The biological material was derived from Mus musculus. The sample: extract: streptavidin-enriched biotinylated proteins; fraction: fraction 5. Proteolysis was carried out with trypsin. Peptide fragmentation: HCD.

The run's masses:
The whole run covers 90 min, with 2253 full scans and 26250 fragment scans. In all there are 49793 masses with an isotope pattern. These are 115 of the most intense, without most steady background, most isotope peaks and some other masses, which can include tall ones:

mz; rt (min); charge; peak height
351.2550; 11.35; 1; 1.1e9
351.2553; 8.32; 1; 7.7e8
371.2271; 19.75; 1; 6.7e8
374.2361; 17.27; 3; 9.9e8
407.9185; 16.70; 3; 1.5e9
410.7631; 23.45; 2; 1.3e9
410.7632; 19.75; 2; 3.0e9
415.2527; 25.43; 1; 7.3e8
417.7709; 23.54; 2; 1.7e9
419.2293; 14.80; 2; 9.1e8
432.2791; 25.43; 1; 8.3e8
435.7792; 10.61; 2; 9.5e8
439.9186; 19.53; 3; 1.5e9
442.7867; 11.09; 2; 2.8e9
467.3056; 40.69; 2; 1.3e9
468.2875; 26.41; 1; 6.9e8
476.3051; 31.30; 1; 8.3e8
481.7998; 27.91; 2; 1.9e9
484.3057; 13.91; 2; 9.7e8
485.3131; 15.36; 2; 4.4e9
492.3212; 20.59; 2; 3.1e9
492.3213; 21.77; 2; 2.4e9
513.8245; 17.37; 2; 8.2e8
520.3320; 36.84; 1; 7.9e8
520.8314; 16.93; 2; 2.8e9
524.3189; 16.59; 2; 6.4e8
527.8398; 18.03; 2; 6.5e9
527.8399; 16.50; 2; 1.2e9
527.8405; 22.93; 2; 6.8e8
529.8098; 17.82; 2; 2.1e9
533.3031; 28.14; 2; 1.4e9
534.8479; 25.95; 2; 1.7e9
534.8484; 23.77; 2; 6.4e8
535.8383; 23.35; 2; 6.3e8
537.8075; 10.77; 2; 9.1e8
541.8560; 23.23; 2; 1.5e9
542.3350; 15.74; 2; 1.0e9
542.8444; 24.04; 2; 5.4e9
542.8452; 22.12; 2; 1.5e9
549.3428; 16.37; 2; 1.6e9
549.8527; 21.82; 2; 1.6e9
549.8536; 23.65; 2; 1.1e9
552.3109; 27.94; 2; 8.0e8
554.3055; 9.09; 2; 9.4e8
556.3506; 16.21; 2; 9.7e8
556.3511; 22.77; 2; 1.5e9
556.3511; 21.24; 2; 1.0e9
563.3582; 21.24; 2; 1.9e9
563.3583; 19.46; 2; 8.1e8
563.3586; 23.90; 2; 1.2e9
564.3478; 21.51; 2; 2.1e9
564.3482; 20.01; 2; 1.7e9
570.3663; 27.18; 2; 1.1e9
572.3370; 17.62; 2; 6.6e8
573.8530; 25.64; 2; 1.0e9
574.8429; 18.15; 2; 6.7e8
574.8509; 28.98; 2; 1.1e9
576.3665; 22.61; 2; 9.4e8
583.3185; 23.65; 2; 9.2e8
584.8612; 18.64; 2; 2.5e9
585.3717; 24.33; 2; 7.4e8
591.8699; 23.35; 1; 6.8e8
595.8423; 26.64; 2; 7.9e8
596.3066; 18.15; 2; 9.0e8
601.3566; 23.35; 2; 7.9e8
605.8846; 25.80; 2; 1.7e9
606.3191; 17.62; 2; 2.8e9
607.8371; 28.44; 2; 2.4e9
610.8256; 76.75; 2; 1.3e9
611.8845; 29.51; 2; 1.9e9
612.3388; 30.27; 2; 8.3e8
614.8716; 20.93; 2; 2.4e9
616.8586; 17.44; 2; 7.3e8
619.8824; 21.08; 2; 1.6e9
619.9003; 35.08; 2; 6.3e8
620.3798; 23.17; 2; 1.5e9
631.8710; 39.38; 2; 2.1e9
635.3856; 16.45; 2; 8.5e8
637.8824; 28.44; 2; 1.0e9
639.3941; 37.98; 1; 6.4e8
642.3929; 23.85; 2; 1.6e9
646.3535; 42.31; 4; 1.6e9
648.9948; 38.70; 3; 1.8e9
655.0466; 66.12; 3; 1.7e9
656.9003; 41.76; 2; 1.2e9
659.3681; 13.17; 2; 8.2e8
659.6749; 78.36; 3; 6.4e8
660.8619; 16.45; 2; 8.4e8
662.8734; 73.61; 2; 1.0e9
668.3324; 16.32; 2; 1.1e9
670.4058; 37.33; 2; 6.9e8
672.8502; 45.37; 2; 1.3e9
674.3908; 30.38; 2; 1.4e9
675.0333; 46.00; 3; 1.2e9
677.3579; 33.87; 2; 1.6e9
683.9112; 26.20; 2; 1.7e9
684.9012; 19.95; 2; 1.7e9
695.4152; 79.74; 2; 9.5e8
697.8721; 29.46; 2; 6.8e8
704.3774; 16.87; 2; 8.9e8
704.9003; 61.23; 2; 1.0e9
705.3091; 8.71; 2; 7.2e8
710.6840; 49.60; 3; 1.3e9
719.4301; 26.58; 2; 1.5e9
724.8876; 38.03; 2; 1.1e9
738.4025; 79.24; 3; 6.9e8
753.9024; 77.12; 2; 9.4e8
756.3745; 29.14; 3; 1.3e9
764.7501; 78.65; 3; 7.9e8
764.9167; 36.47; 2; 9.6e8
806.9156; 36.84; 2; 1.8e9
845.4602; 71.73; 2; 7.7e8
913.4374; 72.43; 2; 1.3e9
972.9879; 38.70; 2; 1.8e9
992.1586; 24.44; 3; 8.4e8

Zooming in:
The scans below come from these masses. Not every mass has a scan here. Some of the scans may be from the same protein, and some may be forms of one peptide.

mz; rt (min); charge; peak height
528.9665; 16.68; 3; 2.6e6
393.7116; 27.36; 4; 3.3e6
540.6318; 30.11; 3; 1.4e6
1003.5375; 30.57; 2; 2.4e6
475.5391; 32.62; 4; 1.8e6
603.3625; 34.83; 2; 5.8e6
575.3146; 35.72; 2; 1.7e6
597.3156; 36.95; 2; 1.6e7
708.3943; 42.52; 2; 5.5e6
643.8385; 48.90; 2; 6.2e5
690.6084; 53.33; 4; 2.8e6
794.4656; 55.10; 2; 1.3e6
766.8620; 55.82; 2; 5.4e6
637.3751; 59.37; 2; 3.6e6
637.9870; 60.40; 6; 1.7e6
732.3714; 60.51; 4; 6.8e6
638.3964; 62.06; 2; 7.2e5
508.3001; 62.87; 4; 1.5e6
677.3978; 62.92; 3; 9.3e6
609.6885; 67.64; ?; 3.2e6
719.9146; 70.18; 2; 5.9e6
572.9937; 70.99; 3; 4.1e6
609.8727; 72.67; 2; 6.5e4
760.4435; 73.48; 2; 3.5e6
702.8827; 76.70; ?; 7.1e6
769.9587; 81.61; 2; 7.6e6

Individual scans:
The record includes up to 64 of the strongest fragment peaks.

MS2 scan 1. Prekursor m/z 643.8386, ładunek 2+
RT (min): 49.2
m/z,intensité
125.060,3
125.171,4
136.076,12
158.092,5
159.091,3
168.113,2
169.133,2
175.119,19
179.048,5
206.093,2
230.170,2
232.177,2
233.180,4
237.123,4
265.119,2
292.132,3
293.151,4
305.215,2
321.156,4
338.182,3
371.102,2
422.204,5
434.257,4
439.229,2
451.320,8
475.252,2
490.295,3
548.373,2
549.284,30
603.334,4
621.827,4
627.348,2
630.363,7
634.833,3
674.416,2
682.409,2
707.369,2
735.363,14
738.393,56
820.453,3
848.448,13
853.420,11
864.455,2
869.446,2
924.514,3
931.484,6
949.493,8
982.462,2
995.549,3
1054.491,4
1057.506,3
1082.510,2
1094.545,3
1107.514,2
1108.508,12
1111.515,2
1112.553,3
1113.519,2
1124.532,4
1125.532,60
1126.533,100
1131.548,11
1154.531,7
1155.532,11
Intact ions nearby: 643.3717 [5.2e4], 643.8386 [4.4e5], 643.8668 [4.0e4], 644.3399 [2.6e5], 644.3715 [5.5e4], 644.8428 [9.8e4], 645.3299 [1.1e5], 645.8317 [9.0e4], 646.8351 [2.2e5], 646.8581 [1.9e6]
Leading candidate: (+304.21)-EDWITYR, 99%
Protein: Cytoplasmic dynein 2 heavy chain 1 (Dync2h1, Q45VK7)
Interpreted peaks:
738.393 → y5
549.284 → b2
175.119 → y1
735.363 → b3
848.448 → b4
136.076 → imm(Y)
853.420 → y6
949.493 → b5
931.484 → b5-H2O
158.092 → y1-NH3
422.204 → y3-NH3
321.156 → y2-NH3
434.257 → b1
237.123 → int(TY-CO)
159.091 → imm(W)
634.833 → p-H2O(2+)
338.182 → y2
1112.553 → b6
820.453 → a4
1094.545 → b6-H2O
265.119 → int(TY)
439.229 → y3
305.215 → whole tag
707.369 → a3

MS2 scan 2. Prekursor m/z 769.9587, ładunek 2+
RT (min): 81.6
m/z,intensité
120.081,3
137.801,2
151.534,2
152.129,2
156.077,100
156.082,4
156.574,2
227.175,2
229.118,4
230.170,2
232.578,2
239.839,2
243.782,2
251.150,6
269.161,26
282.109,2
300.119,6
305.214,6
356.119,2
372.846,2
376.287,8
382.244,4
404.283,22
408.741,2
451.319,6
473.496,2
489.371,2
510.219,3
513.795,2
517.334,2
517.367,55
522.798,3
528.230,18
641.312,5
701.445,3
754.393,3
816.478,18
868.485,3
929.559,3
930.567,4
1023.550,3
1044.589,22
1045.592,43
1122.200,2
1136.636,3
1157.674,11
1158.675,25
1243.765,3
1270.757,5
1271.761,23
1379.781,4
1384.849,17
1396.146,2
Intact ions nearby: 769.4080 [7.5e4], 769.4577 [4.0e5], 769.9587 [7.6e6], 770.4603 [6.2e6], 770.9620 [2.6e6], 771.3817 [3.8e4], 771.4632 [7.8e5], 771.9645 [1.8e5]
Leading candidate: (+304.21)-VLPSDLDLLLH, 99%
Protein: Protein THEM6 (Them6, Q80ZW2)
Interpreted peaks:
156.077 → y1
517.367 → b2
269.161 → y2
1044.589 → b7
404.283 → b1
816.478 → b5
528.230 → int(PSDLD)
1157.674 → b8
376.287 → a1
305.214 → whole tag
300.119 → int(PSD)
251.150 → y2-H2O
1270.757 → b9
641.312 → int(PSDLDL)
382.244 → y3
229.118 → int(DL)
701.445 → b4
929.559 → b6
489.371 → a2
282.109 → int(PSD-H2O)
227.175 → int(LL)

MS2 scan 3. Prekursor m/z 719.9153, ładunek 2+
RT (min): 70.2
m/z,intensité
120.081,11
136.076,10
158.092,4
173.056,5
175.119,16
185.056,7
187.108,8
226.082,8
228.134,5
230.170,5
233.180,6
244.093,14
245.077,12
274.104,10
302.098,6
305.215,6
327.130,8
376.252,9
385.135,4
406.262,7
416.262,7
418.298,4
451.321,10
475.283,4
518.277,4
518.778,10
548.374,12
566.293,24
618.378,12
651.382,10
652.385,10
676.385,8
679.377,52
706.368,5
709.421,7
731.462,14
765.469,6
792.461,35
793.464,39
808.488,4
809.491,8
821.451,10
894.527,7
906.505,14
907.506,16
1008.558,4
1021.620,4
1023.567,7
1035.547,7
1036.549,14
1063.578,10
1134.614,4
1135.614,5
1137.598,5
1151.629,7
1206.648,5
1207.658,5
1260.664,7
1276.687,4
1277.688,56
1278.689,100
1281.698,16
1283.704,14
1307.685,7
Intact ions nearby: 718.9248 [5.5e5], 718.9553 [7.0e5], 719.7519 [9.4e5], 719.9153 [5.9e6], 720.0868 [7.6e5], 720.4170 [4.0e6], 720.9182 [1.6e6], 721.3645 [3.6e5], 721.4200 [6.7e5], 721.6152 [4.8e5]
Leading candidate: (+304.21)-ALELYEQLR, 99%
Protein: Cytoplasmic dynein 2 heavy chain 1 (Dync2h1, Q45VK7)
Interpreted peaks:
175.119 → y1
731.462 → b4
618.378 → b3
821.451 → y6
136.076 → imm(Y)
1063.578 → y8
376.252 → b1
1023.567 → b6
416.262 → y3
1151.629 → b7
894.527 → b5
305.215 → whole tag
158.092 → y1-NH3

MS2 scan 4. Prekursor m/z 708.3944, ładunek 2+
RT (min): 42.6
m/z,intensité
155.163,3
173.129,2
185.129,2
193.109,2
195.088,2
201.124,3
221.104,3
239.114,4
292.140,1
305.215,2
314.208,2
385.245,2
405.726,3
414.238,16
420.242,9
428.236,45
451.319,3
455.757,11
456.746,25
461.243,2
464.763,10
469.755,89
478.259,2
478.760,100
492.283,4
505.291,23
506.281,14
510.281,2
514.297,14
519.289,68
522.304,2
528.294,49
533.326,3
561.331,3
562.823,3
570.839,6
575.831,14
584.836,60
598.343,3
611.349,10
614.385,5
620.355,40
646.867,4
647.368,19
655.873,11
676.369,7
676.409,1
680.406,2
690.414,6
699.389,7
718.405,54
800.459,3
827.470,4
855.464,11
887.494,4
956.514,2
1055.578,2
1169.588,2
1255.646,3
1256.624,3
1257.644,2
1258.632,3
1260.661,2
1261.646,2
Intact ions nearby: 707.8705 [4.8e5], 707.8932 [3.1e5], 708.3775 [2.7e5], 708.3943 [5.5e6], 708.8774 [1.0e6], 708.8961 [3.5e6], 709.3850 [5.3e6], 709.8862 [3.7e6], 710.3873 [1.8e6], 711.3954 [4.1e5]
Leading candidate: (+304.21)-DLNAHTVLAAS, 99%
Protein: Protein THEM6 (Them6, Q80ZW2)
Interpreted peaks:
478.760 → b6(2+)
469.755 → b6-H2O(2+)
519.289 → b7-H2O(2+)
584.836 → b8(2+)
718.405 → b4
528.294 → b7(2+)
428.236 → b5(2+)
620.355 → b9(2+)
647.368 → b3
575.831 → b8-H2O(2+)
855.464 → b5
655.873 → b10(2+)
611.349 → b9-H2O(2+)
420.242 → b1
699.389 → p-H2O(2+)
690.414 → a4
239.114 → int(HT)
827.470 → a5
646.867 → b10-H2O(2+)
533.326 → b2
221.104 → int(HT-H2O)
201.124 → int(TV)
956.514 → b6
185.129 → int(LA)
1055.578 → b7
314.208 → int(TVL)
385.245 → int(TVLA)
173.129 → int(TV-CO)
305.215 → whole tag

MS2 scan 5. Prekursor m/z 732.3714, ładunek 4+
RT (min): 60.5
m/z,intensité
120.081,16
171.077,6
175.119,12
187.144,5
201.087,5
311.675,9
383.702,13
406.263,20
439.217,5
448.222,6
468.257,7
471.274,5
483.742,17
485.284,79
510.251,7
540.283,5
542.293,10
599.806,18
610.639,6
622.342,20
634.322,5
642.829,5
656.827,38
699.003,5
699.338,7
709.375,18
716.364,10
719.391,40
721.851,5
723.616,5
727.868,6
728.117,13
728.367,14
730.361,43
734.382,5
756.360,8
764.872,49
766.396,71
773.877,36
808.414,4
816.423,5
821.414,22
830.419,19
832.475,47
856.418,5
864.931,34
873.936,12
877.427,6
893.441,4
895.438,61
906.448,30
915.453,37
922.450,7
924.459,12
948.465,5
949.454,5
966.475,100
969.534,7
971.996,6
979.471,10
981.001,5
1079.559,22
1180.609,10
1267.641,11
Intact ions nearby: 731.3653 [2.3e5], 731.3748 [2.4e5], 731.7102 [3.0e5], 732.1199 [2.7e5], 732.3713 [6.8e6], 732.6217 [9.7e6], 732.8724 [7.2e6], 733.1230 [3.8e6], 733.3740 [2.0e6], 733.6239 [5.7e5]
Leading candidate: (+304.21)-TPSELHNDNFSLSTIAEGSHPNVR, 99%
Protein: Chondroitin sulfate proteoglycan 5 (Cspg5, Q71M36)
Interpreted peaks:
966.475 → y9
485.284 → y4
766.396 → y7
895.438 → y8
764.872 → b11-H2O(2+)
832.475 → b5
730.361 → b10(2+)
719.391 → b4
656.827 → b9(2+)
915.453 → b14-H2O(2+)
773.877 → b11(2+)
864.931 → y16(2+)
821.414 → b12-H2O(2+)
1079.559 → y10
406.263 → b1
622.342 → y5
830.419 → b12(2+)
599.806 → b8(2+)
709.375 → y6
483.742 → y9(2+)
120.081 → imm(F)
728.367 → p-NH3(4+) 13C
728.117 → p-NH3(4+)
383.702 → y7(2+)
924.459 → b14(2+)
175.119 → y1
873.936 → b13(2+)
1267.641 → y12
1180.609 → y11
542.293 → b7(2+)
979.471 → y18(2+)
311.675 → y5(2+)
699.338 → y19(3+) 13C
468.257 → y4-NH3
969.534 → b6
922.450 → y17(2+)
727.868 → p-H2O(4+)
448.222 → y8(2+)
971.996 → b15-H2O(2+)
877.427 → y8-H2O
439.217 → y8-H2O(2+)
540.283 → y10(2+)
634.322 → y12(2+)
721.851 → b10-NH3(2+)
948.465 → y9-H2O
734.382 → y14(2+)
699.003 → y19(3+)
949.454 → y9-NH3
856.418 → y16-NH3(2+)
201.087 → int(AE)
981.001 → b15(2+)

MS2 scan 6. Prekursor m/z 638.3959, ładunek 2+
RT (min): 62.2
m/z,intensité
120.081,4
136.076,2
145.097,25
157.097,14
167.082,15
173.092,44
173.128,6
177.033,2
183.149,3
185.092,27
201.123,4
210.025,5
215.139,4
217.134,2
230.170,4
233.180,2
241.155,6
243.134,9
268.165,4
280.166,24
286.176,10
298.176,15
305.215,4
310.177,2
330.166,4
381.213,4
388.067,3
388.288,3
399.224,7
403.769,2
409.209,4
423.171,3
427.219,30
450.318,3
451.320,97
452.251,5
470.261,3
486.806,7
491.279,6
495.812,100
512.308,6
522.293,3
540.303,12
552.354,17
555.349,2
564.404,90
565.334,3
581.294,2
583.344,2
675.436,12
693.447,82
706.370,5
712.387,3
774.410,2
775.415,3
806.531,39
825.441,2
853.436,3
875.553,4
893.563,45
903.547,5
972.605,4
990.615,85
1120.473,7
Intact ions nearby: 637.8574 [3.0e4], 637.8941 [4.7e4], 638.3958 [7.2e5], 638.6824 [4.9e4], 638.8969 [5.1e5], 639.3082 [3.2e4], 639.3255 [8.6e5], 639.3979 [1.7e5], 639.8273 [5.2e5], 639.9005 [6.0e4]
Leading candidate: TALPSLELK(+304.21), 99%
Protein: ATP synthase subunit s, mitochondrial (Dmac2l, Q9CRA7)
Interpreted peaks:
495.812 → y6(2+)
451.320 → y1
564.404 → y2
990.615 → y6
693.447 → y3
893.563 → y5
173.092 → b2
806.531 → y4
427.219 → int(PSLE)
185.092 → int(PS)
145.097 → a2
280.166 → int(LPS-H2O)
552.354 → y7(2+)
167.082 → int(PS-H2O)
298.176 → int(LPS)
157.097 → int(PS-CO)
540.303 → int(PSLEL)
675.436 → y3-H2O
286.176 → b3
243.134 → int(LE)
486.806 → y6-H2O(2+)
173.128 → int(SL-CO)
452.251 → b5-H2O
972.605 → y6-H2O
330.166 → int(SLE)
875.553 → y5-H2O
201.123 → int(SL)
215.139 → int(LE-CO)
268.165 → b3-H2O
305.215 → whole tag
470.261 → b5
565.334 → b6-H2O
712.387 → b7
583.344 → b6
555.349 → a6
403.769 → y4(2+)

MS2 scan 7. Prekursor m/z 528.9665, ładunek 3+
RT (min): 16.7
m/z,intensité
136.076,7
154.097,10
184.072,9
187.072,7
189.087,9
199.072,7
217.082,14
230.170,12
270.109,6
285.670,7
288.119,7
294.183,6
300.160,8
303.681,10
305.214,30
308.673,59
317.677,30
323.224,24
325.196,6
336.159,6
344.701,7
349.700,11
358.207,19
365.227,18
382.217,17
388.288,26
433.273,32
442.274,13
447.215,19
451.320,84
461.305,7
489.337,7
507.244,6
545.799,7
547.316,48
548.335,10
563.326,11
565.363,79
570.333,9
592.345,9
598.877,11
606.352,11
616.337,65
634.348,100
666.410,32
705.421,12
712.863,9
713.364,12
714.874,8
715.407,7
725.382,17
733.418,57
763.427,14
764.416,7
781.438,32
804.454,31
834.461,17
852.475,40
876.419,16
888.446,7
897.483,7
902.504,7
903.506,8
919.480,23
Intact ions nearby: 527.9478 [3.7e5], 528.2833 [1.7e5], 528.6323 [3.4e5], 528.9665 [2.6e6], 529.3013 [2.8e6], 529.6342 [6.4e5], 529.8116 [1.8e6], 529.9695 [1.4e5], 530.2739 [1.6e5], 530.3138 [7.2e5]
Leading candidate: (+304.21)-QNSVADTNK(+304.21), 99%
Protein: Phosphatidylinositol-3-phosphate phosphatase MTMR1 (Mtmr1, Q9Z2C4)
Interpreted peaks:
634.348 → b3
451.320 → y1
565.363 → y2
616.337 → b3-H2O
733.418 → b4
547.316 → b2
852.475 → y5
666.410 → y3
781.438 → y4
433.273 → b1
804.454 → b5
305.214 → whole tag
919.480 → b6
834.461 → y5-H2O
382.217 → y4-H2O(2+)
217.082 → int(DT)
763.427 → y4-H2O
705.421 → a4
606.352 → a3
548.335 → y2-NH3
189.087 → int(DT-CO)
764.416 → y4-NH3
199.072 → int(DT-H2O)
715.407 → b4-H2O
288.119 → int(ADT)
187.072 → int(AD)
325.196 → y3-NH3(2+)
270.109 → int(ADT-H2O)

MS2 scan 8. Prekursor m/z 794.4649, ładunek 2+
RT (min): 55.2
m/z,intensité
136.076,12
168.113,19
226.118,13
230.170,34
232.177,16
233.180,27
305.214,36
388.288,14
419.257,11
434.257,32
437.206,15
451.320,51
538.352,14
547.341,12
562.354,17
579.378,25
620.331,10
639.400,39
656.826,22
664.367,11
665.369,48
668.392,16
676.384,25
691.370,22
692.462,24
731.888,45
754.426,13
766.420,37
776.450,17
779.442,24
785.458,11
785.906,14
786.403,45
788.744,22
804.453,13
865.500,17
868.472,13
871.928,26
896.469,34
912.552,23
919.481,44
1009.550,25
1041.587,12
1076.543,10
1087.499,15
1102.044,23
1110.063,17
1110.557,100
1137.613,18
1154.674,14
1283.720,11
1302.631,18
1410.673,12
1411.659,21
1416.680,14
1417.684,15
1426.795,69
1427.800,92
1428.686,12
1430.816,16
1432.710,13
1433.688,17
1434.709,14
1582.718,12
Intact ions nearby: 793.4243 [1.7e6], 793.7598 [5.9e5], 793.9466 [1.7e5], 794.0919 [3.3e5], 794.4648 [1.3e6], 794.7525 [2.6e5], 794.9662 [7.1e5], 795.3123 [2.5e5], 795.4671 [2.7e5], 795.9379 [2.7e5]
Leading candidate: (+304.21)-ELEGYIQK(+304.21), 98%
Protein: Cytoplasmic dynein 2 heavy chain 1 (Dync2h1, Q45VK7) (or a close relative)
Interpreted peaks:
451.320 → y1
305.214 → whole tag
896.469 → b5
434.257 → b1
1009.550 → b6
676.384 → b3
579.378 → y2
692.462 → y3
912.552 → y5
1137.613 → b7
562.354 → y2-NH3
1154.674 → y7
868.472 → a5
547.341 → b2
1041.587 → y6
136.076 → imm(Y)
785.458 → p-H2O(2+)

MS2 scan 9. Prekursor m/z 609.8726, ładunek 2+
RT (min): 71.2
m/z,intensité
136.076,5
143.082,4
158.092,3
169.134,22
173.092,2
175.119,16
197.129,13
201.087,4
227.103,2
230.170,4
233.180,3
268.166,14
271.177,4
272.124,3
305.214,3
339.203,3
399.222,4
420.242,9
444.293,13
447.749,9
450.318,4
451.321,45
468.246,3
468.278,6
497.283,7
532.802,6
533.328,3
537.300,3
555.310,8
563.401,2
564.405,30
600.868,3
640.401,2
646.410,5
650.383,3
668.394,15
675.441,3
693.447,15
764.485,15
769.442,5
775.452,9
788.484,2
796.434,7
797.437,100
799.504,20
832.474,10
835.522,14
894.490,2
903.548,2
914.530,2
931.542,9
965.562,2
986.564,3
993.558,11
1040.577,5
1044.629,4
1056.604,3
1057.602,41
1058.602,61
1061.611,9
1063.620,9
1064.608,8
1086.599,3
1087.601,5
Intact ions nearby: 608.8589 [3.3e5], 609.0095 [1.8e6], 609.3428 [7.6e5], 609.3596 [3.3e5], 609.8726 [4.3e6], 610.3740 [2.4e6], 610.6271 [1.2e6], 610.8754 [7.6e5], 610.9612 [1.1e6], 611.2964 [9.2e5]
Leading candidate: (+304.21)-DILEGVLR, 99%
Protein: Cytoplasmic dynein 2 heavy chain 1 (Dync2h1, Q45VK7)
Interpreted peaks:
799.504 → y7
175.119 → y1
444.293 → y4
832.474 → b5
420.242 → b1
931.542 → b6
775.452 → b4
646.410 → b3
271.177 → y2-NH3
1044.629 → b7
600.868 → p-H2O(2+)
305.214 → whole tag
533.328 → b2
158.092 → y1-NH3
903.548 → a6

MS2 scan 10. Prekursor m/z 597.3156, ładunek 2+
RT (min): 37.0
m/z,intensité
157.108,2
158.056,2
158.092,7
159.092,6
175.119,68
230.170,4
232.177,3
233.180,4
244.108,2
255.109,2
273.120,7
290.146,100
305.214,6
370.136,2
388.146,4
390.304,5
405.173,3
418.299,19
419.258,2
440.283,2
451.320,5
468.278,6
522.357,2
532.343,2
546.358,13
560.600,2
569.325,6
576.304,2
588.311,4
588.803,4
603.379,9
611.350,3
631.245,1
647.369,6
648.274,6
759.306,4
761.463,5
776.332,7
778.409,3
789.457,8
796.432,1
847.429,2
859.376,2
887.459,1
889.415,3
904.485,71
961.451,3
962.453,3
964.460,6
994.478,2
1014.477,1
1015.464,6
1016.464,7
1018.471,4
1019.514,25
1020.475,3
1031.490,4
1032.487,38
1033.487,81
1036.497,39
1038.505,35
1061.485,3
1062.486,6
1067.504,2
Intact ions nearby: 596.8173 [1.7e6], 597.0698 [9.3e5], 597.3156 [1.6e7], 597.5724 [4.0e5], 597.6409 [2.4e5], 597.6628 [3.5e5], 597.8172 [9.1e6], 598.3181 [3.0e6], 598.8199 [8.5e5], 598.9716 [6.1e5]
Leading candidate: (+304.21)-LQGWDDR, 99%
Protein: Protein THEM6 (Them6, Q80ZW2)
Interpreted peaks:
290.146 → y2
904.485 → b5
175.119 → y1
1019.514 → b6
418.299 → b1
546.358 → b2
603.379 → b3
789.457 → b4
273.120 → y2-NH3
776.332 → y6
158.092 → y1-NH3
305.214 → whole tag
159.092 → imm(W)
648.274 → y5
761.463 → a4
390.304 → a1
388.146 → y3-NH3
588.311 → p-H2O(2+)
759.306 → y6-NH3
588.803 → p-NH3(2+)
405.173 → y3
157.108 → y1-H2O
244.108 → int(GW)
631.245 → y5-NH3
887.459 → b5-NH3

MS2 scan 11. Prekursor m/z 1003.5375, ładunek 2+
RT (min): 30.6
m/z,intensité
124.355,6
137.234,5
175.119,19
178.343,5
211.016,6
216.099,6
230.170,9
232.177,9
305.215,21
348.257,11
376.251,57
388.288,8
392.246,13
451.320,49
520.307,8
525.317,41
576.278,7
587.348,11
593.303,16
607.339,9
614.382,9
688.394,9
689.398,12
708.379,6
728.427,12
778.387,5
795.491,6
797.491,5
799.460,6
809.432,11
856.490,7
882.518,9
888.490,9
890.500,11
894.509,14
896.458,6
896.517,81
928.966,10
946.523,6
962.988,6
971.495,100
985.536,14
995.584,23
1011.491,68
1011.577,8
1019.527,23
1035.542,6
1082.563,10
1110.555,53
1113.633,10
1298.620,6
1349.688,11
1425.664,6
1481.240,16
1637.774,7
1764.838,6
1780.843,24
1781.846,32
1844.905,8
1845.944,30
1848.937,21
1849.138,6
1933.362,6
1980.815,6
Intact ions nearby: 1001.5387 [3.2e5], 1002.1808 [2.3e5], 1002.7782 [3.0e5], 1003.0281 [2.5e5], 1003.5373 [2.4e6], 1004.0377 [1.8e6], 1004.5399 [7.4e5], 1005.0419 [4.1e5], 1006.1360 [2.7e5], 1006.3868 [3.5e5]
Leading candidate: (+304.21)-SQSTTSDVPANYK(+304.21), 99%
Protein: TBC1 domain family, member 22B (Tbc1d22b, Q80VE5)
Interpreted peaks:
896.517 → y5
1011.491 → b7
1110.555 → b8
451.320 → y1
995.584 → y6
305.215 → whole tag
392.246 → b1
728.427 → y3
809.432 → b5
1082.563 → a8
614.382 → y2
607.339 → b3
520.307 → b2
708.379 → b4
799.460 → y4
896.458 → b6

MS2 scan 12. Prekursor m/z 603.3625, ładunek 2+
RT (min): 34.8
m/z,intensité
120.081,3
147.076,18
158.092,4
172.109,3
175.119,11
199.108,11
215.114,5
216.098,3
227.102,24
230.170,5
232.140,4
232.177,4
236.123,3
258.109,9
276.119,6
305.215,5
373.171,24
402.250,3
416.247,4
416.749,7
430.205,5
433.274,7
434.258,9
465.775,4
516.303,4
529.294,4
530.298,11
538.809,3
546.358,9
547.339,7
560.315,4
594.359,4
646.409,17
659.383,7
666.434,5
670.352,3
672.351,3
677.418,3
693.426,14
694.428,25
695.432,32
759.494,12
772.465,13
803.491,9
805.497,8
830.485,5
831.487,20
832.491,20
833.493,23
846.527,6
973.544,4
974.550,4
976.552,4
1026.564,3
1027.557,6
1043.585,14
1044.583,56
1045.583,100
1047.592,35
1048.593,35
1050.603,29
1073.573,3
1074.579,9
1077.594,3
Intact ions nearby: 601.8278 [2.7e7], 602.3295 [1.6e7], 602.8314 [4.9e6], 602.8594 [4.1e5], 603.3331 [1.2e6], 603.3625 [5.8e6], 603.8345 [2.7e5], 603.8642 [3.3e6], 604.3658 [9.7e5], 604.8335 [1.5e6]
Leading candidate: (+304.21)-ELVLSQGR, 90%
Protein: Guanine nucleotide-binding protein-like 1 (Gnl1, P36916)
Interpreted peaks:
646.409 → b3
772.465 → y7
759.494 → b4
175.119 → y1
434.258 → b1
547.339 → b2
659.383 → y6
846.527 → b5
305.215 → whole tag
430.205 → y4-NH3
215.114 → y2-NH3
158.092 → y1-NH3
594.359 → p-H2O(2+)
560.315 → y5
232.140 → y2

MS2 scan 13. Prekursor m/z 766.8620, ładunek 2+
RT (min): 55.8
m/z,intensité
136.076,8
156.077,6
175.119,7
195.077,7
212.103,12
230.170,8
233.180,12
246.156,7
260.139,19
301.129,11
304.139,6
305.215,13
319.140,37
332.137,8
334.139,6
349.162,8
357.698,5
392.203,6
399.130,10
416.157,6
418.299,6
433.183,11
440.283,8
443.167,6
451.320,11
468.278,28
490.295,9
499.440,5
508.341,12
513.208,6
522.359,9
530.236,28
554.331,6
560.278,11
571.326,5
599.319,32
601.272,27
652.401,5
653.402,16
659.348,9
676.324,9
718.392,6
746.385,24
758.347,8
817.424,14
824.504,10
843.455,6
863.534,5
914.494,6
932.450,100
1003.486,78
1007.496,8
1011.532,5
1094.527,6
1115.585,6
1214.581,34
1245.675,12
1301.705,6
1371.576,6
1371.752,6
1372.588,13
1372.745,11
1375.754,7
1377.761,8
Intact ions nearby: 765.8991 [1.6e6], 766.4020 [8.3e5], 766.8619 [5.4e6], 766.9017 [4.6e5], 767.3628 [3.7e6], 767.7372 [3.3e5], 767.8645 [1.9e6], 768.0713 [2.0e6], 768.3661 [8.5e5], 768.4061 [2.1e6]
Leading candidate: (+304.21)-YMFADAPNHY, 99%
Protein: TBC1 domain family, member 22B (Tbc1d22b, Q80VE5)
Interpreted peaks:
932.450 → b5
1003.486 → b6
319.140 → y2
1214.581 → b8
599.319 → b2
468.278 → b1
530.236 → y4
601.272 → y5
746.385 → b3
817.424 → b4
305.215 → whole tag
212.103 → int(PN)
301.129 → y2-H2O
433.183 → y3
676.324 → b9(2+)
349.162 → int(PNH)
136.076 → imm(Y)
758.347 → p-NH3(2+)
440.283 → a1
513.208 → y4-NH3
416.157 → y3-NH3
334.139 → int(FAD)
718.392 → a3
571.326 → a2

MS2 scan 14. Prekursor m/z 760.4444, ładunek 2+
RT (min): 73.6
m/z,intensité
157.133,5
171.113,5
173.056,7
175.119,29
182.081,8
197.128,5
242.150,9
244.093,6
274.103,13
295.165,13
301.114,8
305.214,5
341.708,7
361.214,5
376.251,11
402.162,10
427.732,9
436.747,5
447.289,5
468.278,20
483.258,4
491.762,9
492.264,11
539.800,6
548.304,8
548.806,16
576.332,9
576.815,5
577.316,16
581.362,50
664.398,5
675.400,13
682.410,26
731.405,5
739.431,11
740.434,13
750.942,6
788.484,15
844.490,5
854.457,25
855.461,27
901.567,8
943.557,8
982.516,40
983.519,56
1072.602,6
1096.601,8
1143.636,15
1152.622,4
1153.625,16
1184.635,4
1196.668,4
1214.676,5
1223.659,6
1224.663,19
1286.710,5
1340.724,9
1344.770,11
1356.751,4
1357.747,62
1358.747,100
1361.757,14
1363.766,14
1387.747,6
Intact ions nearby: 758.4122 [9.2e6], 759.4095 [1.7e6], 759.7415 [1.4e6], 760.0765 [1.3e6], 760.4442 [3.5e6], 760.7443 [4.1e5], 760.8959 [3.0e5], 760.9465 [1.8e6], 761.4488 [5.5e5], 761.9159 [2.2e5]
Leading candidate: (+304.21)-AAEVLISQLDR isolated at M+1, 99%
Protein: Cytoplasmic dynein 2 heavy chain 1 (Dync2h1, Q45VK7)
Interpreted peaks:
175.119 → y1
788.484 → b5
1143.636 → y10
675.400 → b4
1344.770 → b10
376.251 → b1
576.332 → b3
943.557 → y8
901.567 → b6
750.942 → p-H2O(2+)
1072.602 → y9
447.289 → b2
305.214 → whole tag
731.405 → y6
844.490 → y7

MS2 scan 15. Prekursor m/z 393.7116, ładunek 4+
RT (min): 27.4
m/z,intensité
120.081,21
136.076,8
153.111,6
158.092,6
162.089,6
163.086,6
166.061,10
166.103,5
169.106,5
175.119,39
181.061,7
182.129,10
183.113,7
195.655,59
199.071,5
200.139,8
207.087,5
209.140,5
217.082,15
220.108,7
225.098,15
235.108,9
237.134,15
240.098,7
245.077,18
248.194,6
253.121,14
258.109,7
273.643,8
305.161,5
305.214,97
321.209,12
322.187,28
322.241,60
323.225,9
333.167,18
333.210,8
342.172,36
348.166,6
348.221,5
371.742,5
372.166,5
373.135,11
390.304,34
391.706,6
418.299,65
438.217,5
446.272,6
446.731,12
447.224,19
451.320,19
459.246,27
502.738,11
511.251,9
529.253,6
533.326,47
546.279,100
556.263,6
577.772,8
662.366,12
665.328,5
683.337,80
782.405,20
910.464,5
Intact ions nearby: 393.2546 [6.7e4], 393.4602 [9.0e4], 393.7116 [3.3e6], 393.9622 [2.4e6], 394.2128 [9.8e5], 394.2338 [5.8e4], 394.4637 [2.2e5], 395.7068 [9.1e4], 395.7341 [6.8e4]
Leading candidate: (+304.21)-IDEQVHSHFR, 99%
Protein: TBC1 domain family, member 22B (Tbc1d22b, Q80VE5)
Interpreted peaks:
546.279 → y4
305.214 → whole tag
683.337 → y5
418.299 → b1
533.326 → b2
175.119 → y1
342.172 → y5(2+)
390.304 → a1
322.187 → y2
459.246 → y3
120.081 → imm(F)
782.405 → y6
447.224 → y7-NH3(2+)
245.077 → int(DE)
333.167 → y5-H2O(2+)
217.082 → int(DE-CO)
237.134 → int(VH)
225.098 → int(HS)
662.366 → b3
446.731 → y7-H2O(2+)
373.135 → int(DEQ)
511.251 → y8-H2O(2+)
577.772 → y9(2+)
273.643 → y4(2+)
240.098 → int(EQ-H2O)
258.109 → int(EQ)
529.253 → y4-NH3
158.092 → y1-NH3
391.706 → y6(2+)
665.328 → y5-H2O
305.161 → y2-NH3
207.087 → int(HS-H2O)
209.140 → int(VH-CO)
372.166 → int(SHF)
910.464 → y7

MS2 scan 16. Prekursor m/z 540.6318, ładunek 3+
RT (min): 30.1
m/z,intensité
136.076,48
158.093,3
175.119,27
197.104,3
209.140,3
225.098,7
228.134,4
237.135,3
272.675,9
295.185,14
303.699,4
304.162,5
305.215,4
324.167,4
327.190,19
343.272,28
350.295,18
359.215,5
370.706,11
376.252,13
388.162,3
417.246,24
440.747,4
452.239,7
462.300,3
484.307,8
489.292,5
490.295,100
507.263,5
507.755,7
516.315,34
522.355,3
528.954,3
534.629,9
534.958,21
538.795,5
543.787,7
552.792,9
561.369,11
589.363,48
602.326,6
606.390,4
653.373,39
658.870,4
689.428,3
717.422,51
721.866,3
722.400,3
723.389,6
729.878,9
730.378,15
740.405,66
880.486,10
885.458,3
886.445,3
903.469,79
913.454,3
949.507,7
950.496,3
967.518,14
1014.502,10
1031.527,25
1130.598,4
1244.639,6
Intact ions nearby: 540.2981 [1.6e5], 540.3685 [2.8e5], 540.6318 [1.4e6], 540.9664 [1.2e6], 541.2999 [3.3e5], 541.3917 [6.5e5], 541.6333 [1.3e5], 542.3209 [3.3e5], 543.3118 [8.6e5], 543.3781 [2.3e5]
Leading candidate: (+304.21)-ANVQYSHVLER, 99%
Protein: Cytoplasmic dynein 2 heavy chain 1 (Dync2h1, Q45VK7)
Interpreted peaks:
490.295 → b2
903.469 → y7
740.405 → y6
717.422 → b4
136.076 → imm(Y)
589.363 → b3
653.373 → y5
516.315 → y4
175.119 → y1
1031.527 → y8
417.246 → y3
534.958 → p-NH3(3+)
327.190 → y5(2+)
967.518 → b6
376.252 → b1
370.706 → y6(2+)
561.369 → a3
1014.502 → y8-NH3
880.486 → b5
534.629 → p-H2O(3+)
552.792 → b7(2+)
452.239 → y7(2+)
543.787 → b7-H2O(2+)
225.098 → int(SH)
507.755 → y8-NH3(2+)
949.507 → b6-H2O
602.326 → b8(2+)
723.389 → b10(2+)
1244.639 → y10
304.162 → y2
507.263 → y8-H2O(2+)
324.167 → int(SHV)
1130.598 → y9
658.870 → b9(2+)
228.134 → int(VQ)
305.215 → whole tag
885.458 → y7-H2O
462.300 → a2
689.428 → a4
950.496 → b6-NH3
209.140 → int(HV-CO)
722.400 → y6-H2O
158.093 → y1-NH3
197.104 → int(SH-CO)
237.135 → int(HV)
886.445 → y7-NH3
388.162 → int(YSH)

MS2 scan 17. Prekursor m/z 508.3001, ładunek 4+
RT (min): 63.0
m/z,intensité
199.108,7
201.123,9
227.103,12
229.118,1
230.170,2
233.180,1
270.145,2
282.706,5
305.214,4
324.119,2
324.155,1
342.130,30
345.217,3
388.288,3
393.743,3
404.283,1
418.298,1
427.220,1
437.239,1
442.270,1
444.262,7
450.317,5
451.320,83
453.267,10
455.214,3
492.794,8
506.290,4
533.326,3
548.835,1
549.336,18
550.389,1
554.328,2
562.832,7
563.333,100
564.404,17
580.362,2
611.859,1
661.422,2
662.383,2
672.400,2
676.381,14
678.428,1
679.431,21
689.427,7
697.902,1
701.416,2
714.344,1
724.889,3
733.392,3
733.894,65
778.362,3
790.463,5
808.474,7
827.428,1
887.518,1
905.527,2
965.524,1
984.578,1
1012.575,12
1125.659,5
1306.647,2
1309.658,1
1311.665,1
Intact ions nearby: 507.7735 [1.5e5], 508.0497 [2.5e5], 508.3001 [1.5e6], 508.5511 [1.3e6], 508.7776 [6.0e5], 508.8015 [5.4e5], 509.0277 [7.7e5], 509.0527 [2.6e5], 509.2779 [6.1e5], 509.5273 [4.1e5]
Leading candidate: (+304.21)-RVEPPELPEDLK(+304.21), 99%
Protein: Protein THEM6 (Them6, Q80ZW2)
Interpreted peaks:
563.333 → b7(2+)
451.320 → y1
733.894 → b10(2+)
342.130 → int(PED)
679.431 → y3
564.404 → y2
676.381 → b9(2+)
1012.575 → b6
227.103 → int(EP)
453.267 → y5(2+)
201.123 → int(VE-CO)
199.108 → int(EP-CO)
808.474 → y4
689.427 → b3
444.262 → y5-H2O(2+)
790.463 → y4-H2O
1125.659 → b7
282.706 → y2(2+)
305.214 → whole tag
393.743 → b4(2+)
345.217 → b3(2+)
455.214 → int(LPED)
724.889 → b10-H2O(2+)
661.422 → y3-H2O
324.119 → int(PED-H2O)
554.328 → b7-H2O(2+)
672.400 → b3-NH3
662.383 → y9-H2O(2+)
905.527 → y5
229.118 → int(VE)
324.155 → int(EPP)
437.239 → int(PPEL)
611.859 → b8(2+)
887.518 → y5-H2O
984.578 → a6
442.270 → b5(2+)

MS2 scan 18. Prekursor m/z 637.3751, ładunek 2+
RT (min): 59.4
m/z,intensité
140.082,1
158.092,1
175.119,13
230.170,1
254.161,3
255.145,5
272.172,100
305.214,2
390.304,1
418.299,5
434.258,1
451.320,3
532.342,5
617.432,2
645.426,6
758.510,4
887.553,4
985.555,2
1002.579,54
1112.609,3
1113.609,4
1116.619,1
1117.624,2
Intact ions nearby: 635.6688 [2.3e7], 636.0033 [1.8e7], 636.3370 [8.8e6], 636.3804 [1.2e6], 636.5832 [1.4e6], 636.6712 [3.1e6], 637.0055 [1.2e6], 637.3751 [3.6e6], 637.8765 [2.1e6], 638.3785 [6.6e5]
Leading candidate: (+304.21)-LNILEDPR, 99%
Protein: Zinc finger protein neuro-d4 (Dpf1, Q9QX66)
Interpreted peaks:
272.172 → y2
1002.579 → b6
175.119 → y1
645.426 → b3
255.145 → y2-NH3
418.299 → b1
532.342 → b2
758.510 → b4
887.553 → b5
254.161 → y2-H2O
305.214 → whole tag
617.432 → a3
985.555 → b6-NH3
158.092 → y1-NH3
390.304 → a1

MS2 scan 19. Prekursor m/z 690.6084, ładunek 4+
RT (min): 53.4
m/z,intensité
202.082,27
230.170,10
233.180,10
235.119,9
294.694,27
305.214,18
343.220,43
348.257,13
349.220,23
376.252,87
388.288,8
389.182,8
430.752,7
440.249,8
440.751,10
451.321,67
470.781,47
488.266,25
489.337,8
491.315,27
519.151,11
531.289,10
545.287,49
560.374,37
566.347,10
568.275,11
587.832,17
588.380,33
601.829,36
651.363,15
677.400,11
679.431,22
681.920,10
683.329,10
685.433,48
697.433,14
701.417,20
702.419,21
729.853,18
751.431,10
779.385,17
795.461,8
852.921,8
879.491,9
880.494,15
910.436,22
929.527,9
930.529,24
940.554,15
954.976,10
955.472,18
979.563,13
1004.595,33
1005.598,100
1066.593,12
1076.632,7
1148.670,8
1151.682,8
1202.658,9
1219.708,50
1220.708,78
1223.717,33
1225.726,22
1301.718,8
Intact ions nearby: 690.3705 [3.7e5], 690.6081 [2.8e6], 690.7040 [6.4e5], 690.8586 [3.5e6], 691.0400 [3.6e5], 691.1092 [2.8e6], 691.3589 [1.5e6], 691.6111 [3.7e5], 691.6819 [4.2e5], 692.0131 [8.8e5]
Leading candidate: (+304.21)-ALAHYDNIVC(+57.02)QDDPSAPHK(+304.21), 99%
Protein: Chondroitin sulfate proteoglycan 5 (Cspg5, Q71M36)
Interpreted peaks:
376.252 → b1
451.321 → y1
545.287 → b7(2+)
685.433 → y3
470.781 → y6(2+)
343.220 → y3(2+)
560.374 → b3
601.829 → b8(2+)
588.380 → y2
294.694 → y2(2+)
488.266 → b6(2+)
349.220 → b4(2+)
910.436 → b13(2+)
305.214 → whole tag
729.853 → y10(2+)
779.385 → y11(2+)
651.363 → b9(2+)
940.554 → y6
697.433 → b4
348.257 → a1
519.151 → int(C(+57.02)QDD)
1202.658 → b8
235.119 → int(PH)
1301.718 → b9
489.337 → b2
852.921 → b12(2+)
430.752 → b5(2+)

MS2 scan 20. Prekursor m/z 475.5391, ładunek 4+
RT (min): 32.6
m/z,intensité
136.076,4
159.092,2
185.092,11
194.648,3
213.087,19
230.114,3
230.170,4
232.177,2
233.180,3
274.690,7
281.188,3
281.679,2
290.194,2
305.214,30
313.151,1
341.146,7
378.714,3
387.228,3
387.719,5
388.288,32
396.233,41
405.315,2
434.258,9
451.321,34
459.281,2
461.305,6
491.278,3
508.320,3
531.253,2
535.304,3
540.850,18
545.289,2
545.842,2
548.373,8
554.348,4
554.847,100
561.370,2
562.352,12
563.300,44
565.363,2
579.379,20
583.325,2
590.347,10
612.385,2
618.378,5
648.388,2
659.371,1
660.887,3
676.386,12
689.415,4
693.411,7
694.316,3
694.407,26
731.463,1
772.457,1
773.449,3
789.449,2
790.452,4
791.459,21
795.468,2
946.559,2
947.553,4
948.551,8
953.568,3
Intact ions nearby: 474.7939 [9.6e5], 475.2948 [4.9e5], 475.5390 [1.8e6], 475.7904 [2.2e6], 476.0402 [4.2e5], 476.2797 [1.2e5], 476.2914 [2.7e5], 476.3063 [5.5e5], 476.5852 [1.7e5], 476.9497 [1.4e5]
Leading candidate: (+304.21)-EELK(+304.21)PDQK(+304.21), 99%
Protein: Signal recognition particle subunit SRP68 (Srp68, Q8BMA6)
Interpreted peaks:
554.847 → b4(2+)
563.300 → b2
396.233 → y4(2+)
451.321 → y1
305.214 → whole tag
694.407 → y3
791.459 → y4
579.379 → y2
213.087 → int(PD)
676.386 → b3
562.352 → y2-NH3
185.092 → int(PD-CO)
434.258 → b1
341.146 → int(PDQ)
387.719 → y4-NH3(2+)
535.304 → a2
387.228 → y4-H2O(2+)
660.887 → b6(2+)
773.449 → y4-H2O
545.842 → b4-H2O(2+)
281.679 → y2-NH3(2+)
612.385 → y5(2+)
648.388 → a3
561.370 → y2-H2O
290.194 → y2(2+)
545.289 → b2-H2O

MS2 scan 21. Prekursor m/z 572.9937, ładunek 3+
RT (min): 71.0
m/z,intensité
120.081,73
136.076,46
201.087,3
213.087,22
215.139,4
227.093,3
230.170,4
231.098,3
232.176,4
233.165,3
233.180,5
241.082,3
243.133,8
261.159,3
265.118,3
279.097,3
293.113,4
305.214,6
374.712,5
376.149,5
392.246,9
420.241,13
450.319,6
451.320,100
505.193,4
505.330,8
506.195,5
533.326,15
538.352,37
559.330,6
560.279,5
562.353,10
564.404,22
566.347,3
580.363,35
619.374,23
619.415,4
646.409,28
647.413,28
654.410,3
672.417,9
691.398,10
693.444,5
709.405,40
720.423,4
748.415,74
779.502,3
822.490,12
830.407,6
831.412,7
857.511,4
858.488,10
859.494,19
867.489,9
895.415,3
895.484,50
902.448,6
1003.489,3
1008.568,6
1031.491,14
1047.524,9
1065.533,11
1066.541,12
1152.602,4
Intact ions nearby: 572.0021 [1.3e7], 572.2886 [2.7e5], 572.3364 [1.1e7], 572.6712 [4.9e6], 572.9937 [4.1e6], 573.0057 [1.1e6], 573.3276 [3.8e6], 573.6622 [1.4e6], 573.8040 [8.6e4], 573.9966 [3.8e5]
Leading candidate: (+304.21)-SLNEFLEEK(+304.21), 99%
Protein: Cytoplasmic dynein 2 heavy chain 1 (Dync2h1, Q45VK7)
Interpreted peaks:
451.320 → y1
748.415 → b4
120.081 → imm(F)
895.484 → b5
709.405 → y3
580.363 → y2
619.374 → b3
822.490 → y4
691.398 → y3-H2O
562.353 → y2-H2O
867.489 → a5
392.246 → b1
243.133 → int(LE)
505.330 → b2
305.214 → whole tag
1008.568 → b6
215.139 → int(LE-CO)
720.423 → a4
261.159 → int(FL)
233.165 → int(FL-CO)

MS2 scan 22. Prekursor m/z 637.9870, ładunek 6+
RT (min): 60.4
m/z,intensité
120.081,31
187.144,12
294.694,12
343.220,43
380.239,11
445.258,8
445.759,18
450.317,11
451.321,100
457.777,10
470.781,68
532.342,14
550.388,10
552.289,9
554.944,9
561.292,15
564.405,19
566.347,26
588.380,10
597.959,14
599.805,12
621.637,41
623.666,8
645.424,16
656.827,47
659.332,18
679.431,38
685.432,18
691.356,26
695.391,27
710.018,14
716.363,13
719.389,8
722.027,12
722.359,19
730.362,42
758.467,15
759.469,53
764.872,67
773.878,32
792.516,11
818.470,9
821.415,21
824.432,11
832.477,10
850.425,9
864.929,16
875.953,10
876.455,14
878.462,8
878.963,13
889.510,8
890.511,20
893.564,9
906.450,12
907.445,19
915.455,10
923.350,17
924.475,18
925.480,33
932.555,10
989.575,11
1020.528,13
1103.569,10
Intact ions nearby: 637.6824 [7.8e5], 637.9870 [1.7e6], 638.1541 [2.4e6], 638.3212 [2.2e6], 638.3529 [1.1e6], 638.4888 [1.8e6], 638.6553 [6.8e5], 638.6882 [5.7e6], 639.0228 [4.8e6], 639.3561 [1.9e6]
Leading candidate: (+304.21)-TPSELHNDNFSLSTIAEGSHPNDDPSAPHK(+304.21), 99%
Protein: a variant or close relative of Chondroitin sulfate proteoglycan 5 (Cspg5, Q71M36)
Interpreted peaks:
451.321 → y1
470.781 → y6(2+)
764.872 → b11-H2O(2+)
656.827 → b9(2+)
343.220 → y3(2+)
730.362 → b10(2+)
621.637 → y15(3+)
773.878 → b11(2+)
120.081 → imm(F)
691.356 → y10(2+)
821.415 → b12-H2O(2+)
722.359 → y18(3+) 13C
659.332 → y16(3+)
685.432 → y3
864.929 → b13-H2O(2+)
597.959 → y14(3+)
599.805 → b8(2+)
722.027 → y18(3+)
294.694 → y2(2+)
832.477 → b5
588.380 → y2
915.455 → b14-H2O(2+)
554.944 → y13(3+)
719.389 → b4

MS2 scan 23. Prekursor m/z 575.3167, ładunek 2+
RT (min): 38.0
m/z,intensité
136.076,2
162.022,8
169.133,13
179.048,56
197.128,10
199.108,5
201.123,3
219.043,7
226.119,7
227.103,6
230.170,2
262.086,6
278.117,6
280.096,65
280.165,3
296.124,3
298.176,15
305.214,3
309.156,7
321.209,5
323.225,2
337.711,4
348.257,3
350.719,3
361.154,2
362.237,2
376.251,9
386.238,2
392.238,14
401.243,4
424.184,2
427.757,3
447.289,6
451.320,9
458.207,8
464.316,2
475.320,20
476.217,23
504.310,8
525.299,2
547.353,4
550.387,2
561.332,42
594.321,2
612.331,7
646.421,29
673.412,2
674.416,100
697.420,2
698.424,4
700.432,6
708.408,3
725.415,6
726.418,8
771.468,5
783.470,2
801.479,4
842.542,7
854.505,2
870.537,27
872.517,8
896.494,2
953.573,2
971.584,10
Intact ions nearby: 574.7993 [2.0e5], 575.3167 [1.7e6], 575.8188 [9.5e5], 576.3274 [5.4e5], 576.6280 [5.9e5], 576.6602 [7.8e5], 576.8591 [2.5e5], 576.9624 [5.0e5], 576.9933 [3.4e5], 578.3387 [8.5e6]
Leading candidate: (+304.21)-AQGLPVTC(+57.02), 99%
Protein: Multifunctional protein CAD (Cad, B2RQC6)
Interpreted peaks:
674.416 → b4
280.096 → y2
179.048 → y1
561.332 → b3
646.421 → a4
870.537 → b6
476.217 → y4
298.176 → int(PVT)
169.133 → int(PV-CO)
971.584 → b7
197.128 → int(PV)
376.251 → b1
504.310 → b2
458.207 → y4-H2O
842.542 → a6
262.086 → y2-H2O
771.468 → b5
305.214 → whole tag
201.123 → int(VT)
280.165 → int(PVT-H2O)
348.257 → a1
361.154 → y3-H2O
953.573 → b7-H2O

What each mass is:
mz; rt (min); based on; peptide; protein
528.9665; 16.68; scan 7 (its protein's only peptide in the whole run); (+304.21)-QNSVADTNK(+304.21); Mtmr1 (rests on one peptide)
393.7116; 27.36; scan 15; (+304.21)-IDEQVHSHFR; Tbc1d22b
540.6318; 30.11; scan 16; (+304.21)-ANVQYSHVLER; Dync2h1
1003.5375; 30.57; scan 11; (+304.21)-SQSTTSDVPANYK(+304.21); Tbc1d22b
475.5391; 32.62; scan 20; (+304.21)-EELK(+304.21)PDQK(+304.21); Srp68
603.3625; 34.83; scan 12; (+304.21)-ELVLSQGR; Gnl1
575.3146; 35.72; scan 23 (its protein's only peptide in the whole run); (+304.21)-AQGLPVTC(+57.02); Cad (rests on one peptide)
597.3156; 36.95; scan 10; (+304.21)-LQGWDDR; Them6
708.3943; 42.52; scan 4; (+304.21)-DLNAHTVLAAS; Them6
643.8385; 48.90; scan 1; (+304.21)-EDWITYR; Dync2h1
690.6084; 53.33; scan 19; (+304.21)-ALAHYDNIVC(+57.02)QDDPSAPHK(+304.21); Cspg5
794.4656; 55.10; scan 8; (+304.21)-ELEGYIQK(+304.21); Dync2h1 (or a close relative)
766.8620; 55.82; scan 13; (+304.21)-YMFADAPNHY; Tbc1d22b
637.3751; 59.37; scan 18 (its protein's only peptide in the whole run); (+304.21)-LNILEDPR; Dpf1 (rests on one peptide)
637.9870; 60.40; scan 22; (+304.21)-TPSELHNDNFSLSTIAEGSHPNDDPSAPHK(+304.21); a variant or close relative of Cspg5
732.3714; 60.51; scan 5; (+304.21)-TPSELHNDNFSLSTIAEGSHPNVR; Cspg5
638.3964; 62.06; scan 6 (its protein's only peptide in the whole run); TALPSLELK(+304.21); Dmac2l (rests on one peptide)
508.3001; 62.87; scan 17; (+304.21)-RVEPPELPEDLK(+304.21); Them6
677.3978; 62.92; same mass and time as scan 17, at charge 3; (+304.21)-RVEPPELPEDLK(+304.21); Them6
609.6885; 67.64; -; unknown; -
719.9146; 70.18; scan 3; (+304.21)-ALELYEQLR; Dync2h1
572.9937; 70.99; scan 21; (+304.21)-SLNEFLEEK(+304.21); Dync2h1
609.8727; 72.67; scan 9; (+304.21)-DILEGVLR; Dync2h1
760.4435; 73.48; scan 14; (+304.21)-AAEVLISQLDR isolated at M+1; Dync2h1
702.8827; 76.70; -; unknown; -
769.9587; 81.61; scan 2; (+304.21)-VLPSDLDLLLH; Them6

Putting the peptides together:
- Scans 1, 3, 8, 9, 14, 16 and 21: 7 peptides of Cytoplasmic dynein 2 heavy chain 1 (Dync2h1, Q45VK7). These scans cover residues 670-677, 1147-1153, 1414-1422, 1962-1970, 3014-3021, 3094-3104 and 3170-3180 of its 4306 residues. 1 of the peptides could also come from a close relative.
- Scans 2, 4, 10 and 17: 4 peptides of Protein THEM6 (Them6, Q80ZW2). These scans cover residues 54-64, 93-103, 123-129 and 171-182 of its 207 residues.
- Scans 5, 19 and 22: 3 peptides of Chondroitin sulfate proteoglycan 5 (Cspg5, Q71M36) or of its close relatives.
- Scans 11, 13 and 15: 3 peptides of TBC1 domain family, member 22B (Tbc1d22b, Q80VE5). These scans cover residues 114-126, 387-396 and 494-503 of its 505 residues.